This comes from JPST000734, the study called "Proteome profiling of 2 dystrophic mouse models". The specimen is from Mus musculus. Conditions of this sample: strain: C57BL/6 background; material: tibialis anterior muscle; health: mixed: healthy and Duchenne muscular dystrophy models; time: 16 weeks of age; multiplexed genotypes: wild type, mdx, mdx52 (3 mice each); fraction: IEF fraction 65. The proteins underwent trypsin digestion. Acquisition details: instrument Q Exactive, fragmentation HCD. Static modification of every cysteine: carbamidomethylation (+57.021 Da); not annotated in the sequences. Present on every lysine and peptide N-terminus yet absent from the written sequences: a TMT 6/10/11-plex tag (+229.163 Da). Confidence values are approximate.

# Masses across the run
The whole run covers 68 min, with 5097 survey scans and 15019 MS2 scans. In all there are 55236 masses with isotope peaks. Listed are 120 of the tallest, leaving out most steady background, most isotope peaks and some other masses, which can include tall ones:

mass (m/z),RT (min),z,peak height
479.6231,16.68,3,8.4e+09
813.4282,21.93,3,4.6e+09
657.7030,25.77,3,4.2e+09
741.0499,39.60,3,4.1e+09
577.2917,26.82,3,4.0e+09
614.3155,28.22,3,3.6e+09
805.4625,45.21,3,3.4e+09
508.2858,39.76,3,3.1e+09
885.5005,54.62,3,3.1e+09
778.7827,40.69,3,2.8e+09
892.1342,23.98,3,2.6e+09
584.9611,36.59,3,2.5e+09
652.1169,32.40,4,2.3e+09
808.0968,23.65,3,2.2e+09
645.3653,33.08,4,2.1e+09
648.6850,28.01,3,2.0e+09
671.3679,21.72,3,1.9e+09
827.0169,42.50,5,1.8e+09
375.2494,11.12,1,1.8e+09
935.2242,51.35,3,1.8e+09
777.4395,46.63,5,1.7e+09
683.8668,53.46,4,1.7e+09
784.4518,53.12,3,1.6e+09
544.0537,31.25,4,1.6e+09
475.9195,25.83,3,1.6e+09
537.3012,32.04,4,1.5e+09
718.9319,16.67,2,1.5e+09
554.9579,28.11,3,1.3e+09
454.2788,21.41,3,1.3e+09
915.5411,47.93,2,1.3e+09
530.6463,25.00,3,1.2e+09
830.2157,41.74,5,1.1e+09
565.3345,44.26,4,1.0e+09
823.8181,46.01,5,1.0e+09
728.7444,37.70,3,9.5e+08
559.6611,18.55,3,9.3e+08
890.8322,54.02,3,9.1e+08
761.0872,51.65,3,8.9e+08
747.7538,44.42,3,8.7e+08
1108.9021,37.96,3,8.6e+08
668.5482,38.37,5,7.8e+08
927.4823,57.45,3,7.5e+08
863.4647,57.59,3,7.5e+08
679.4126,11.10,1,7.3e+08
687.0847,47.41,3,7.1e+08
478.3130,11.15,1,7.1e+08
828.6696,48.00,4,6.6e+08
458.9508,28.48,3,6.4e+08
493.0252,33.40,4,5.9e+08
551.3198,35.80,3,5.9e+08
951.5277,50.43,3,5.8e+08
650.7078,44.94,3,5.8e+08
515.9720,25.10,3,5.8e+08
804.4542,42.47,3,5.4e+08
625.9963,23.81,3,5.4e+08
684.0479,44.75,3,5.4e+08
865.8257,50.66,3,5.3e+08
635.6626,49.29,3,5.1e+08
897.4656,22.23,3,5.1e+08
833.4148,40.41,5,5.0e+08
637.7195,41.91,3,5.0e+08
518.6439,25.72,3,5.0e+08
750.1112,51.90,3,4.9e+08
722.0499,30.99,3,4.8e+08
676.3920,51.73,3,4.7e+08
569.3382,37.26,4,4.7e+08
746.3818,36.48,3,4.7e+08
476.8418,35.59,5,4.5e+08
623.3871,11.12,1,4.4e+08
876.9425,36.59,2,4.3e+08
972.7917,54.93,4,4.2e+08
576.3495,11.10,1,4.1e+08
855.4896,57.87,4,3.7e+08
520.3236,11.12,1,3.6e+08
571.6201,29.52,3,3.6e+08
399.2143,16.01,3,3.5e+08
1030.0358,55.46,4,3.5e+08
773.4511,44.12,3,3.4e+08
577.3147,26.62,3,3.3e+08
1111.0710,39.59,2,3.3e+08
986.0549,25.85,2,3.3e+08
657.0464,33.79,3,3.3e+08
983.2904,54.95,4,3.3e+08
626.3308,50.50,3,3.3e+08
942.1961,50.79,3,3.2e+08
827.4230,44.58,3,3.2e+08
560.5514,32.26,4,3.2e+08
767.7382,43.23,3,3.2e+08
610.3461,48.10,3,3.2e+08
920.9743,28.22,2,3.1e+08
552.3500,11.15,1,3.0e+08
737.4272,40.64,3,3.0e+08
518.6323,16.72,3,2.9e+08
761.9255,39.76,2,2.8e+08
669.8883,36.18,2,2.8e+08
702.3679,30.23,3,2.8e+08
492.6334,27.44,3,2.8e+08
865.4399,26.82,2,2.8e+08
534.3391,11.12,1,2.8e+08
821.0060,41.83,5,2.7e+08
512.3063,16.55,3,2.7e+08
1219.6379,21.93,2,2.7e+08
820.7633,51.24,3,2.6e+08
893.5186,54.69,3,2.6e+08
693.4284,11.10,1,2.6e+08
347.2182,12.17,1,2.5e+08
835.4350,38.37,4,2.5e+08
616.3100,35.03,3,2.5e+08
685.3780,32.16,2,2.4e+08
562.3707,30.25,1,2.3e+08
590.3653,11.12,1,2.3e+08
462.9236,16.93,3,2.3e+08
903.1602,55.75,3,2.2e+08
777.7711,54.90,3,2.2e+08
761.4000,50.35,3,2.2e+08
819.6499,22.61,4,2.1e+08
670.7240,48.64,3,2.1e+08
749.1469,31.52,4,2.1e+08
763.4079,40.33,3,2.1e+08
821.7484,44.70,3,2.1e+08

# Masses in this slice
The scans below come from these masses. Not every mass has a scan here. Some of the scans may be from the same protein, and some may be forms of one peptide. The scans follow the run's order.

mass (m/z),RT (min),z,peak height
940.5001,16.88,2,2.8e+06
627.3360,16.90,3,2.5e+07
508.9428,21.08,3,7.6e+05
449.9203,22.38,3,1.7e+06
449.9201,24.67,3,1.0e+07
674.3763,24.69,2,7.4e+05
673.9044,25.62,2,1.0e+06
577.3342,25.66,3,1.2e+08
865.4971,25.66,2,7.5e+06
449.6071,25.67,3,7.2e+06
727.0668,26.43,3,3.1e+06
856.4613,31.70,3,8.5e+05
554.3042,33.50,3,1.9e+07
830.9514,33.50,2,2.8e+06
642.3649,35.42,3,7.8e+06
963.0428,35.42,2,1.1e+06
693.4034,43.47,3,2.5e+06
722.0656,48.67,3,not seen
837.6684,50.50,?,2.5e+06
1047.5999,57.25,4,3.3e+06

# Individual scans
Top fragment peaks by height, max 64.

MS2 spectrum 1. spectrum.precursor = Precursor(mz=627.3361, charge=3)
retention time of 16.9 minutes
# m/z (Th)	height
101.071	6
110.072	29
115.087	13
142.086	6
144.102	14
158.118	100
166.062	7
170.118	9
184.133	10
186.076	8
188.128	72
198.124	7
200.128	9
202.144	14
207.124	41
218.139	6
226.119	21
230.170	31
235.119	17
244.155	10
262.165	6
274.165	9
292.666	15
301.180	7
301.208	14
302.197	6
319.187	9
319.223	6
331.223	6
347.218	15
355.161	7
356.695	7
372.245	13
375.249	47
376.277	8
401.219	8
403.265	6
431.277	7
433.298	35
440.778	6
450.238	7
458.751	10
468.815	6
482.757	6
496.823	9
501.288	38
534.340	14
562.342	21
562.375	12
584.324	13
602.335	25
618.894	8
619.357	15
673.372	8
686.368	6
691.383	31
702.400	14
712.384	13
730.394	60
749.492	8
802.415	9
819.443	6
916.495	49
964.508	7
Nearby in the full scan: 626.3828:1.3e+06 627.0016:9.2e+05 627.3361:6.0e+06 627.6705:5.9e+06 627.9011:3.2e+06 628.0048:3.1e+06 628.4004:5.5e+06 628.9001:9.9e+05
Best match: AAETQPHPQEEGK - very strong, 99%
Source protein: Cardiomyopathy-associated protein 5 (Cmya5, Q70KF4)
What each peak is: 101.071 (immonium Q); 110.072 (immonium H); 230.170 (tag ion); 301.208 (b1); 355.161 (int PQE); 372.245 (b2); 376.277 (y1); 401.219 (y5-18^2); 433.298 (y2); 450.238 (y6-17^2); 458.751 (y6^2); 482.757 (b7^2); 501.288 (b3); 562.342 (y3); 584.324 (b4-18); 602.335 (b4); 673.372 (y4-18); 691.383 (y4); 702.400 (a5); 712.384 (b5-18); 730.394 (b5); 802.415 (y5-17); 819.443 (y5); 916.495 (y6); 964.508 (b7)

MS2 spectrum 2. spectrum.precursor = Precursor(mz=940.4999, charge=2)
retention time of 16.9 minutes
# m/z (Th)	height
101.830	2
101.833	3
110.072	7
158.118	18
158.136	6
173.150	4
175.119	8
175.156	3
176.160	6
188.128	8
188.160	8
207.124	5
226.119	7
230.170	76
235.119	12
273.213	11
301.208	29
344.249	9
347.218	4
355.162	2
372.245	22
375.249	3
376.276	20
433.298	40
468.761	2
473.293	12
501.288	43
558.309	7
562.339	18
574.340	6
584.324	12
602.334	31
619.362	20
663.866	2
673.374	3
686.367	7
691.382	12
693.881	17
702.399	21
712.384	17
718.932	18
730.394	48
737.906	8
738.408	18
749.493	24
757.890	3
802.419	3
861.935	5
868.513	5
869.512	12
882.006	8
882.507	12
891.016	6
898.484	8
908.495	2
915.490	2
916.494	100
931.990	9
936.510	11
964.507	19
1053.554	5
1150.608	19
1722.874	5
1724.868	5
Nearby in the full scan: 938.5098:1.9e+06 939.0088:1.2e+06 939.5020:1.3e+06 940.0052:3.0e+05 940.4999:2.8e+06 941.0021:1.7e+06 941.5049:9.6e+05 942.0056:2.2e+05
The same neutral mass as scan 1, in a different charge state and at about the same time. Recurring here: that scan's b4, b5, b7, y1, y2, y3, y4 and y6.
Best match: AAETQPHPQEEGK - very strong, 99%
Source protein: Cardiomyopathy-associated protein 5 (Cmya5, Q70KF4)
What each peak is: 110.072 (immonium H); 207.124 (int PH-28); 226.119 (int QP); 230.170 (tag ion); 235.119 (int PH); 273.213 (a1); 301.208 (b1); 344.249 (a2); 355.162 (int PQE); 372.245 (b2); 376.276 (y1); 433.298 (y2); 473.293 (a3); 501.288 (b3); 562.339 (y3); 574.340 (a4); 584.324 (b4-18); 602.334 (b4); 673.374 (y4-18); 691.382 (y4); 702.399 (a5); 712.384 (b5-18); 730.394 (b5); 802.419 (y5-17); 898.484 (y6-18); 916.494 (y6); 931.990 (prec-17^2); 936.510 (a7); 964.507 (b7); 1053.554 (y7); 1150.608 (y8)

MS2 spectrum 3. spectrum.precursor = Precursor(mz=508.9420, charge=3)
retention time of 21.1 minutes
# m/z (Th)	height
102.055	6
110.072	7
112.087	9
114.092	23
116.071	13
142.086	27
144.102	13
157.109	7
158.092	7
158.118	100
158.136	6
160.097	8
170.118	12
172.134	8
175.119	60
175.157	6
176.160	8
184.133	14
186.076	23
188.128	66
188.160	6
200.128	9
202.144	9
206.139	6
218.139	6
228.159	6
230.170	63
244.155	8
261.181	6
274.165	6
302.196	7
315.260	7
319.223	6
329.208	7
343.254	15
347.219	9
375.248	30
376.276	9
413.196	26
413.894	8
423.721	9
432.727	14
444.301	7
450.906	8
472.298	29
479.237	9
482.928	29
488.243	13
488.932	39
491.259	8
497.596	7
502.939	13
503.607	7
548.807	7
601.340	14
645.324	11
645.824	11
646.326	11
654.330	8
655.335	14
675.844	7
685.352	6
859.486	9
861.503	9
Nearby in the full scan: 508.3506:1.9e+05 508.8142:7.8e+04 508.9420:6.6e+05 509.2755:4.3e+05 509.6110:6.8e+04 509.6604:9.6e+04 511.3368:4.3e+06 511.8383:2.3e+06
Best match: LEEQKPER with a calcium ion in place of two protons (+37.947 Da) (unlocalised) - strong, 90%
Source protein: Translationally-controlled tumor protein (Tpt1, P63028)
What each peak is: 102.055 (immonium E); 112.087 (immonium R-17); 157.109 (y1-18); 158.092 (y1-17); 175.119 (y1); 230.170 (tag ion); 315.260 (a1); 343.254 (b1); 444.301 (a2); 472.298 (b2); 502.939 (prec-18^3); 601.340 (b3)

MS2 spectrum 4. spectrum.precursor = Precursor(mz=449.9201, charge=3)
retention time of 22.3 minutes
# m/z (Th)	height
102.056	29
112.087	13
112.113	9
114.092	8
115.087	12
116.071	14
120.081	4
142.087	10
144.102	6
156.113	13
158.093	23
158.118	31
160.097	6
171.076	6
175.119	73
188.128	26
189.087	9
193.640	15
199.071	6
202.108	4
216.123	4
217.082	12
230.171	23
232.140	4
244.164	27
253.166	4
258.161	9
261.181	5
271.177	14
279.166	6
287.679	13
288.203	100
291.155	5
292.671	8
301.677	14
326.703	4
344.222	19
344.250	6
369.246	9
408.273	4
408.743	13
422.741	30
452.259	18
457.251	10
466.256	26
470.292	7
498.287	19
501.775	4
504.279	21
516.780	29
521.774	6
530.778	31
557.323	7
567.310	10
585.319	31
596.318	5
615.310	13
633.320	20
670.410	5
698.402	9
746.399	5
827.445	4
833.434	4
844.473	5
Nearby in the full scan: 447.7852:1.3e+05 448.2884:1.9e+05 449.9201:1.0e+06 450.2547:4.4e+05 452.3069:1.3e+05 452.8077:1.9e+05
Best match: RESIESEIR - very strong, 99%
Source protein: Transitional endoplasmic reticulum ATPase (Vcp, Q01853)
What each peak is: 102.056 (immonium E); 112.087 (immonium R-17); 158.093 (y1-17); 175.119 (y1); 189.087 (int ES-28); 193.640 (b1^2); 199.071 (int ES-18); 217.082 (int ES); 230.171 (tag ion); 258.161 (b2^2); 271.177 (y2-17); 288.203 (y2); 292.671 (b3-18^2); 301.677 (b3^2); 422.741 (b5^2); 457.251 (b6-18^2); 466.256 (b6^2); 498.287 (b2-17); 504.279 (y4); 521.774 (b7-18^2); 530.778 (b7^2); 585.319 (b3-17); 615.310 (y5-18); 633.320 (y5); 698.402 (b4-17); 746.399 (y6); 827.445 (b5-17); 833.434 (y7); 844.473 (b5)

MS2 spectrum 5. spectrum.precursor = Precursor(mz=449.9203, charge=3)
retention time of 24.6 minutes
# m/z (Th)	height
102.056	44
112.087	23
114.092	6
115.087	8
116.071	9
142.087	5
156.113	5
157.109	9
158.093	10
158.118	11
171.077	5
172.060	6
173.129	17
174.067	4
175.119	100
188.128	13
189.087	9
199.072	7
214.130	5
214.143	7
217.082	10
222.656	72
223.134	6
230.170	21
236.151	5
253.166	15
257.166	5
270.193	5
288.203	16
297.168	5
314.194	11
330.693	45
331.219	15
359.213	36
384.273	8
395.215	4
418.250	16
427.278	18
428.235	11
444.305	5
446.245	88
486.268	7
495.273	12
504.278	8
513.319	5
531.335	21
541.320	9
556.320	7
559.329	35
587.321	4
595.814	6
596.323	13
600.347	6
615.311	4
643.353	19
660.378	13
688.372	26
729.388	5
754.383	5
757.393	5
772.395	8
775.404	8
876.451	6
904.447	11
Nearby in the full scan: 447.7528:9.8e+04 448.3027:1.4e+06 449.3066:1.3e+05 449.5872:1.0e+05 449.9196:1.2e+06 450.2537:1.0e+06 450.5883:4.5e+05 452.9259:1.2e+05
Best match: ESIESEIRR - very strong, 99%
Source protein: Transitional endoplasmic reticulum ATPase (Vcp, Q01853)
What each peak is: 102.056 (immonium E); 112.087 (immonium R-17); 157.109 (y1-18); 158.093 (y1-17); 175.119 (y1); 189.087 (int ES-28); 199.072 (int ES-18); 214.143 (y3-17^2); 217.082 (int ES); 222.656 (y3^2); 230.170 (tag ion); 270.193 (int IR); 314.194 (y2-17); 330.693 (y5^2); 331.219 (y2); 359.213 (b1); 395.215 (y6^2); 418.250 (a2); 427.278 (y3-17); 428.235 (b2-18); 444.305 (y3); 446.245 (b2); 486.268 (y8-18^2); 495.273 (y8^2); 531.335 (a3); 541.320 (b3-18); 556.320 (y4-17); 559.329 (b3); 587.321 (b8^2); 643.353 (y5-17); 660.378 (y5); 688.372 (b4); 757.393 (b5-18); 772.395 (y6-17); 775.404 (b5); 876.451 (a6); 904.447 (b6)

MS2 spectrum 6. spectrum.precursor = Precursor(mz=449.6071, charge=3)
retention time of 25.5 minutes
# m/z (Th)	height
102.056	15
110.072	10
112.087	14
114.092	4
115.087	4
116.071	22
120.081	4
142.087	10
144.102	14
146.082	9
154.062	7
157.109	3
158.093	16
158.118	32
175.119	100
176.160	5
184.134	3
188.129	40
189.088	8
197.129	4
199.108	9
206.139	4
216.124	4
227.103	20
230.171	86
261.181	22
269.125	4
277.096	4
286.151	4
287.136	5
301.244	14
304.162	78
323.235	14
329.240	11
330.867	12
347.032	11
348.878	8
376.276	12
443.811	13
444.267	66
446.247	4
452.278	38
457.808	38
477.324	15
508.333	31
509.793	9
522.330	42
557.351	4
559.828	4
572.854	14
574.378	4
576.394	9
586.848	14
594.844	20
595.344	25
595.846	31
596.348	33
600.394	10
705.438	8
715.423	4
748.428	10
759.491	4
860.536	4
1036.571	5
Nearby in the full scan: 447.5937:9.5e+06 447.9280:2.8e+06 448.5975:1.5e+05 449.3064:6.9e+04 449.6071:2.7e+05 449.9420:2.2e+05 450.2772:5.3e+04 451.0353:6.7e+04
Best match: VDLKEER - very strong, 98%
Source protein: Cardiomyopathy-associated protein 5 (Cmya5, Q70KF4)
What each peak is: 102.056 (immonium E); 112.087 (immonium R-17); 157.109 (y1-18); 158.093 (y1-17); 175.119 (y1); 230.171 (tag ion); 286.151 (y2-18); 287.136 (y2-17); 301.244 (a1); 304.162 (y2); 329.240 (b1); 444.267 (b2); 452.278 (y5^2); 457.808 (b4^2); 509.793 (y6^2); 522.330 (b5^2); 557.351 (b3); 586.848 (b6^2); 600.394 (int LKE); 715.423 (int DLKE)

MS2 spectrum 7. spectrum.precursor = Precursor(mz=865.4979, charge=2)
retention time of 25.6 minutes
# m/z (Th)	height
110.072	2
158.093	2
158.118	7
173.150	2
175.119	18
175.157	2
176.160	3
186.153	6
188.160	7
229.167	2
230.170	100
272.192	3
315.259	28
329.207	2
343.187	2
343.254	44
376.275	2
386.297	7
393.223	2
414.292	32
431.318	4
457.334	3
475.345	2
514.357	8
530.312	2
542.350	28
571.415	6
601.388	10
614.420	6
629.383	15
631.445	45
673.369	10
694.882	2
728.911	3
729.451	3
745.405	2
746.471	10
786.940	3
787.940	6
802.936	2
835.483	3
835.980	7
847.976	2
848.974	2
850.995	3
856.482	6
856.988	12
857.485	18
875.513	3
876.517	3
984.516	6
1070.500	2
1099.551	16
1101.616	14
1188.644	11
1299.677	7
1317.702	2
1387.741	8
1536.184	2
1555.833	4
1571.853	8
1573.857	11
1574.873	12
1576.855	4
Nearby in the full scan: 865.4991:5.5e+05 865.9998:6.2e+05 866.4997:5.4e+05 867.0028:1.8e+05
Best match: LAQSPEEDKVR - very strong, 99%
Source protein: Cardiomyopathy-associated protein 5 (Cmya5, Q70KF4)
What each peak is: 158.093 (y1-17); 175.119 (y1); 230.170 (tag ion); 315.259 (a1); 343.254 (b1); 386.297 (a2); 414.292 (b2); 457.334 (int KV); 514.357 (a3); 542.350 (b3); 601.388 (a4); 614.420 (y3-17); 629.383 (b4); 631.445 (y3); 728.911 (b9^2); 729.451 (y4-17); 746.471 (y4); 856.988 (prec-17^2); 857.485 (prec-17^2 M+1); 875.513 (y5); 876.517 (y5 M+1); 984.516 (b7); 1099.551 (b8); 1101.616 (y7); 1188.644 (y8); 1299.677 (y9-17); 1387.741 (y10)

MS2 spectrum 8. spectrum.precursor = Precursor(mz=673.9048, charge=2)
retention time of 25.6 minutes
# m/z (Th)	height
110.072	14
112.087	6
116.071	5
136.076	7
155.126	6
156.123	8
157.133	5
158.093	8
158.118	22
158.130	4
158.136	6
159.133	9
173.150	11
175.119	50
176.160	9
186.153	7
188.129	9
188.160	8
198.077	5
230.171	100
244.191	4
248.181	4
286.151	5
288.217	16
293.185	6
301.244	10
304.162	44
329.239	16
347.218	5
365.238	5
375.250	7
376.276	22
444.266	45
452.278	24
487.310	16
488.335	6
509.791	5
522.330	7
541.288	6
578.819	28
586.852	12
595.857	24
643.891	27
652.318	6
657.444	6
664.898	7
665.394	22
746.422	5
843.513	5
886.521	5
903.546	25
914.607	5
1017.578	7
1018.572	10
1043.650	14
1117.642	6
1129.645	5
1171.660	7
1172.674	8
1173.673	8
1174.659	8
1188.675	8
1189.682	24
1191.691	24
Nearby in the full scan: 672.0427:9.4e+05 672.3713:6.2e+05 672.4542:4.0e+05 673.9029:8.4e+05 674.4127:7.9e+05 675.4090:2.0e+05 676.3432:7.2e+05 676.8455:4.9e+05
Same neutral mass as scan 6, in a different charge state and at about the same time. Recurring here: that scan's b1, b2, b5^2, b6^2, y1, y2, y5^2 and y6^2.
Best match: VDLKEER - strong, 95%
Source protein: Cardiomyopathy-associated protein 5 (Cmya5, Q70KF4)
What each peak is: 112.087 (immonium R-17); 158.093 (y1-17); 175.119 (y1); 230.171 (tag ion); 286.151 (y2-18); 301.244 (a1); 304.162 (y2); 329.239 (b1); 444.266 (b2); 452.278 (y5^2); 509.791 (y6^2); 522.330 (b5^2); 586.852 (b6^2); 664.898 (prec-18^2); 665.394 (prec-17^2); 886.521 (y5-17); 903.546 (y5); 914.607 (b4); 1018.572 (y6); 1043.650 (b5)

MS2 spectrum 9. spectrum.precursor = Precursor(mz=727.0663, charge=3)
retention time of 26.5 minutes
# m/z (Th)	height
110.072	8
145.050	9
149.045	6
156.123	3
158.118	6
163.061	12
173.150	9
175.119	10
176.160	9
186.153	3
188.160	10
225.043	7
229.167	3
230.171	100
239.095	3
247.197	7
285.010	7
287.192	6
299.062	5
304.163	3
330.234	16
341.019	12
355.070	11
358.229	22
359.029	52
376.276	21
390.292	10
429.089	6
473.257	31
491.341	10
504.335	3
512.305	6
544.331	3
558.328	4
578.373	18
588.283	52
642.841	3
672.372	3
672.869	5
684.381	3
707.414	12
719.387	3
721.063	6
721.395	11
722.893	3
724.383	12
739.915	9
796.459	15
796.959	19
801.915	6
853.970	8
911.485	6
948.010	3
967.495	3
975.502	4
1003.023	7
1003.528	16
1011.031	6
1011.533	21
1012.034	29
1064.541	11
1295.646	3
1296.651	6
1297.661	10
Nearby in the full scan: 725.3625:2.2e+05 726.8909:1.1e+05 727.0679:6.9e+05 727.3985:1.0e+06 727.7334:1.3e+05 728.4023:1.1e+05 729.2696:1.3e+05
Best match: no peptide assigned

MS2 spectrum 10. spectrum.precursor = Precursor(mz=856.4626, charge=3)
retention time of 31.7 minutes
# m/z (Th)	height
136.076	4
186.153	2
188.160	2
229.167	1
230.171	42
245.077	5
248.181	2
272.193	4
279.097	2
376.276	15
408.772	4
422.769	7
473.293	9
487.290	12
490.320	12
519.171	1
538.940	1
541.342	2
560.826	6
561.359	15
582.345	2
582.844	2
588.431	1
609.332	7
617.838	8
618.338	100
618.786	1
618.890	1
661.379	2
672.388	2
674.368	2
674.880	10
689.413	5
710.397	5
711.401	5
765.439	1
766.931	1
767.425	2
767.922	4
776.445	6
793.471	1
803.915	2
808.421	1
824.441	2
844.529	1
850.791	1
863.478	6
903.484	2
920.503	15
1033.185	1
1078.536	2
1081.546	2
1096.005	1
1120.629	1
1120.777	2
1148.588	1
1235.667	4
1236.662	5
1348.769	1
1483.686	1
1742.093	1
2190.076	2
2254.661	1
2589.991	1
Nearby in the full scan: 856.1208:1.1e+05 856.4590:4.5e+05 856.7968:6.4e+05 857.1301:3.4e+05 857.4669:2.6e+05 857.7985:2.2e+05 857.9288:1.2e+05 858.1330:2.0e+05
Best match: KQEEFDIANNGSSQANK - very strong, 99%
Source protein: Tripeptidyl-peptidase 2 (Tpp2, Q64514)
What each peak is: 230.171 (tag ion); 376.276 (y1); 422.769 (b3^2); 473.293 (y2-17); 487.290 (b4^2); 490.320 (y2); 560.826 (b5^2); 561.359 (y3); 609.332 (b6-18^2); 618.338 (b6^2); 672.388 (y4-17); 674.880 (b7^2); 689.413 (y4); 710.397 (b8^2); 767.425 (b9^2); 776.445 (y5); 824.441 (b10^2); 844.529 (b3); 850.791 (prec-17^3); 863.478 (y6); 903.484 (y7-17); 920.503 (y7); 1120.629 (b5); 1148.588 (y9); 1235.667 (b6); 1236.662 (b6 M+1)

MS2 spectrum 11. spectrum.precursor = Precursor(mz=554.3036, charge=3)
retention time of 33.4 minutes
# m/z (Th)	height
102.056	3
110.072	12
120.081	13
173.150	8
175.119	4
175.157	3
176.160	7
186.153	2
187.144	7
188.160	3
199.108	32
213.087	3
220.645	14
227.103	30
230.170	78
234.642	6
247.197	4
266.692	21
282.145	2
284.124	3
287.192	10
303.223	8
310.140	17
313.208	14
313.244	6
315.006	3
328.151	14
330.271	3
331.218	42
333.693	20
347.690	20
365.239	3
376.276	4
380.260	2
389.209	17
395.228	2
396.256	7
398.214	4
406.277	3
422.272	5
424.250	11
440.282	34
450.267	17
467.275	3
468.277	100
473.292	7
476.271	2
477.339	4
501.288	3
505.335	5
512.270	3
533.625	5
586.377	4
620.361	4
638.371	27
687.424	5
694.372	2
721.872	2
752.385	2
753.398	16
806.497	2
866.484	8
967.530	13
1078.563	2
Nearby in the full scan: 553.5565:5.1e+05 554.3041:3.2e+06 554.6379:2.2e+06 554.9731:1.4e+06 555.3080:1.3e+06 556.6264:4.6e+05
Best match: THPETLDKFD - very strong, 99%
Source protein: Myoglobin (Mb, P04247)
What each peak is: 102.056 (immonium E); 110.072 (immonium H); 120.081 (immonium F); 199.108 (int PE-28); 227.103 (int PE); 230.170 (tag ion); 234.642 (b2^2); 303.223 (a1); 310.140 (int PET-18); 328.151 (int PET); 331.218 (b1); 347.690 (b4^2); 389.209 (b5-18^2); 398.214 (b5^2); 440.282 (a2); 450.267 (b2-18); 468.277 (b2); 473.292 (int DK); 477.339 (int KF-28); 505.335 (int KF); 512.270 (b7^2); 586.377 (int LDK); 620.361 (y3-18); 638.371 (y3); 687.424 (int TLDK); 694.372 (b4); 753.398 (y4); 866.484 (y5); 967.530 (y6); 1078.563 (y7-18)

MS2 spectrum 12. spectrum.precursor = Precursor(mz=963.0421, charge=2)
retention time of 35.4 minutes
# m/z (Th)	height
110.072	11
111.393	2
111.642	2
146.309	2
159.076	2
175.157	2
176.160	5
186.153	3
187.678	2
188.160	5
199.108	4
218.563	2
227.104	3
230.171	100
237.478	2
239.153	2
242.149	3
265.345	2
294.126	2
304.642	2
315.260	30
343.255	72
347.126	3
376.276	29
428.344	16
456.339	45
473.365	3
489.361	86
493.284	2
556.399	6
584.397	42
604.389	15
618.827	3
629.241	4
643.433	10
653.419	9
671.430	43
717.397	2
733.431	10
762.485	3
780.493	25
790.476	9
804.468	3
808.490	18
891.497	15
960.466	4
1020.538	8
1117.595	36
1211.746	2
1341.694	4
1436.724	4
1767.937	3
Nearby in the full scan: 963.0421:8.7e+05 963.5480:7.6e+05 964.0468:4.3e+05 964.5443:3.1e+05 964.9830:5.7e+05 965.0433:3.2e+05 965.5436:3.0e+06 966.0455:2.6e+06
Best match: LIQSHPESAEDLK - very strong, 99%
Source protein: Spectrin alpha chain, non-erythrocytic 1 (Sptan1, P16546)
What each peak is: 110.072 (immonium H); 159.076 (int SA); 199.108 (int PE-28); 227.104 (int PE); 230.171 (tag ion); 242.149 (int IQ); 315.260 (a1); 343.255 (b1); 376.276 (y1); 428.344 (a2); 456.339 (b2); 489.361 (y2); 556.399 (a3); 584.397 (b3); 604.389 (y3); 618.827 (y9-18^2); 629.241 (int PESAED); 643.433 (a4); 653.419 (b4-18); 671.430 (b4); 733.431 (y4); 780.493 (a5); 790.476 (b5-18); 804.468 (y5); 808.490 (b5); 891.497 (y6); 1020.538 (y7); 1117.595 (y8); 1341.694 (y10); 1436.724 (b11)

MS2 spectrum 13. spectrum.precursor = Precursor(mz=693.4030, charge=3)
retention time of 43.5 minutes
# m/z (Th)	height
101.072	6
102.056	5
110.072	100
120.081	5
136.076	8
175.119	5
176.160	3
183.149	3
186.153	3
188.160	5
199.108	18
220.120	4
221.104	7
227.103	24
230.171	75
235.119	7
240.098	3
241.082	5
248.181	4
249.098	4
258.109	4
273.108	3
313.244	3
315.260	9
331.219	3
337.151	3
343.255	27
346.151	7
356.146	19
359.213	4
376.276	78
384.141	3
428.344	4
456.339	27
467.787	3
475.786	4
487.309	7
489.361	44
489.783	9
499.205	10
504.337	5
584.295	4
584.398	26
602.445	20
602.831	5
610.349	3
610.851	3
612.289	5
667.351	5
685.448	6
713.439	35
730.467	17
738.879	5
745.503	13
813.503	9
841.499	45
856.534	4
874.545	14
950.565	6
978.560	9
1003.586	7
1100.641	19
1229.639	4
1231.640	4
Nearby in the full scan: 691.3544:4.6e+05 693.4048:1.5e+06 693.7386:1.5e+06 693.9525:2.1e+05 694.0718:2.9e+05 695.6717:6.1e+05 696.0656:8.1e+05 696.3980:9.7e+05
Best match: LIQEQHPEEE[Methyl]LIK - strong, 90%
Source protein: Spectrin alpha chain, non-erythrocytic 1 (Sptan1, P16546)
What each peak is: 101.072 (immonium Q); 102.056 (immonium E); 110.072 (immonium H); 199.108 (int PE-28); 227.103 (int PE); 230.171 (tag ion); 235.119 (int HP); 240.098 (int QE-18); 258.109 (int QE); 273.108 (int EE[Methyl]); 315.260 (a1); 343.255 (b1); 356.146 (int PEE); 376.276 (y1); 428.344 (a2); 456.339 (b2); 489.361 (y2); 489.783 (b6^2); 499.205 (int PEEE[Methyl]); 584.398 (b3); 602.445 (y3); 602.831 (b8^2); 610.349 (y8-18^2); 610.851 (y8-18^2 M+1); 612.289 (int PEEE[Methyl]L); 667.351 (b9^2); 685.448 (a4); 713.439 (b4); 738.879 (b10^2); 745.503 (y4); 813.503 (a5); 841.499 (b5); 856.534 (y5-18); 874.545 (y5); 950.565 (a6); 978.560 (b6); 1003.586 (y6); 1100.641 (y7)

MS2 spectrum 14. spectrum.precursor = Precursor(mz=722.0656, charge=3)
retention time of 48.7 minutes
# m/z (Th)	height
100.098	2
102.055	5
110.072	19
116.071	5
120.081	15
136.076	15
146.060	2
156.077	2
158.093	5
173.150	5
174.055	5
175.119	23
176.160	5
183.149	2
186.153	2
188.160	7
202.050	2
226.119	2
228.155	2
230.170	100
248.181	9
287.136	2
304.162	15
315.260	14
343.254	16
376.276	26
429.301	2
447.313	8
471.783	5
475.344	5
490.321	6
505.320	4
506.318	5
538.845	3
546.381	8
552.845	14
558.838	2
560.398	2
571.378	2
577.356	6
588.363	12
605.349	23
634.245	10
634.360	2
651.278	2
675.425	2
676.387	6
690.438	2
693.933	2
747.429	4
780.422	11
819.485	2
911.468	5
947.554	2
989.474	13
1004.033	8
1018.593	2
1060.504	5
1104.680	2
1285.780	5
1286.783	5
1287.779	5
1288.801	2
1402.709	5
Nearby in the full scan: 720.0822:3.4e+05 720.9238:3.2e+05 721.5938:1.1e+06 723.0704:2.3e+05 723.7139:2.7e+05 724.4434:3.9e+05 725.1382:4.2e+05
Best match: IFDAAKAPIQW[Dioxidation]EER - strong, 90%
Source protein: Isocitrate dehydrogenase [NAD] subunit alpha, mitochondrial (Idh3a, Q9D6R2)
What each peak is: 102.055 (immonium E); 120.081 (immonium F); 158.093 (y1-17); 175.119 (y1); 230.170 (tag ion); 287.136 (y2-17); 304.162 (y2); 315.260 (a1); 343.254 (b1); 429.301 (int AK); 490.321 (b2); 552.845 (b6^2); 571.378 (int AAKA); 577.356 (a3); 588.363 (b7^2); 605.349 (b3); 634.245 (y4-17); 651.278 (y4); 676.387 (b4); 747.429 (b5); 780.422 (y11^2); 911.468 (y13^2); 989.474 (y7); 1060.504 (y8); 1104.680 (b6)

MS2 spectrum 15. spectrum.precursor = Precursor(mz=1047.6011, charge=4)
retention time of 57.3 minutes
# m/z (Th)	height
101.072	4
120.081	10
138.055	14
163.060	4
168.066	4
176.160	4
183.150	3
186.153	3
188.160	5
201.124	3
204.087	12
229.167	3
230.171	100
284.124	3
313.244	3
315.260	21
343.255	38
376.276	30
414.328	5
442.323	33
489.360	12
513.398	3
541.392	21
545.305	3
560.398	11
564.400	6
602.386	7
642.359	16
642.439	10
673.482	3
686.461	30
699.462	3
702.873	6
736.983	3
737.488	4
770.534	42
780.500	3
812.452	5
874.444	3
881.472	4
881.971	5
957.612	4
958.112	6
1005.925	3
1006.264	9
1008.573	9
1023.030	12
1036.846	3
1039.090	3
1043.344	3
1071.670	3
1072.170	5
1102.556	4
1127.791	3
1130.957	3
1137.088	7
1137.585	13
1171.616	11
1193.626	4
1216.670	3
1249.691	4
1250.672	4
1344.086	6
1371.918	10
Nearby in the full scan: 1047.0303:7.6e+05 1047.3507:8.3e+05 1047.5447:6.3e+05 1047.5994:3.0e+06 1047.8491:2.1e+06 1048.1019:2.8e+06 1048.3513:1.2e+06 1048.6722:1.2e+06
Best match: IVVTGNNEDISFSRPADLDLIQSTPFKPLALK isolated at M+1 - very strong, 99%
Source protein: Mitochondrial fission factor (Mff, Q6PCP5)
What each peak is: 101.072 (immonium Q); 120.081 (immonium F); 201.124 (int VT); 230.171 (tag ion); 284.124 (int PAD); 315.260 (a1); 343.255 (b1); 376.276 (y1); 414.328 (a2); 442.323 (b2); 489.360 (y2); 513.398 (a3); 541.392 (b3); 560.398 (y3); 564.400 (y6^2); 602.386 (int PFK); 642.439 (b4); 673.482 (y4); 686.461 (y8^2); 699.462 (b5); 736.983 (y9^2); 737.488 (y9^2 M+1); 770.534 (y5); 780.500 (y10^2); 881.472 (b14^2); 881.971 (b14^2 M+1); 957.612 (y13^2); 958.112 (y13^2 M+1); 1005.925 (y23^3); 1006.264 (y23^3 M+1); 1023.030 (b17^2); 1071.670 (y15^2); 1072.170 (y15^2 M+1); 1127.791 (y6); 1137.088 (b19^2); 1137.585 (b19^2 M+1); 1171.616 (b9); 1193.626 (b20^2); 1371.918 (y8)

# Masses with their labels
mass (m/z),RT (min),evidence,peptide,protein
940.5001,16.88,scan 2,AAETQPHPQEEGK,Cmya5
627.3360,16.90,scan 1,AAETQPHPQEEGK,Cmya5
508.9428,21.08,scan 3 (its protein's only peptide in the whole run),LEEQKPER with a calcium ion in place of two protons (+37.947 Da) (unlocalised),Tpt1 (rests on one peptide)
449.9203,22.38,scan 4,RESIESEIR,Vcp
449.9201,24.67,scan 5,ESIESEIRR,Vcp
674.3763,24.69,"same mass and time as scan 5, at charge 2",ESIESEIRR,Vcp
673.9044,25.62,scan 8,VDLKEER,Cmya5
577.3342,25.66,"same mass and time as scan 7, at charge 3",LAQSPEEDKVR,Cmya5
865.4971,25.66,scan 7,LAQSPEEDKVR,Cmya5
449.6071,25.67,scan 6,VDLKEER,Cmya5
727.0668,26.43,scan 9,unlabelled,-
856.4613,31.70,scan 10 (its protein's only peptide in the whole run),KQEEFDIANNGSSQANK,Tpp2 (rests on one peptide)
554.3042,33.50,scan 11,THPETLDKFD,Mb
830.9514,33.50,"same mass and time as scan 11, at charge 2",THPETLDKFD,Mb
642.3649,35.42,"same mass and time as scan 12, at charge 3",LIQSHPESAEDLK,Sptan1
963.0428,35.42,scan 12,LIQSHPESAEDLK,Sptan1
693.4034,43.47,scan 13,LIQEQHPEEE[Methyl]LIK,Sptan1
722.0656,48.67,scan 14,IFDAAKAPIQW[Dioxidation]EER,Idh3a
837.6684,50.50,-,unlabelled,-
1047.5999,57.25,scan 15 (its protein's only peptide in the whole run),IVVTGNNEDISFSRPADLDLIQSTPFKPLALK isolated at M+1,Mff (rests on one peptide)

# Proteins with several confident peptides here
- Scans 1, 2, 6, 7 and 8: 3 peptides of Cardiomyopathy-associated protein 5 (Cmya5, Q70KF4). These scans cover residues 286-296, 2386-2398 and 2438-2444 of its 3739 residues.
- Scans 4 and 5: 2 peptides of Transitional endoplasmic reticulum ATPase (Vcp, Q01853). These scans cover residues 700-709 of its 806 residues.
- Scans 12 and 13: 2 peptides of Spectrin alpha chain, non-erythrocytic 1 (Sptan1, P16546). These scans cover residues 215-227 and 1299-1311 of its 2472 residues.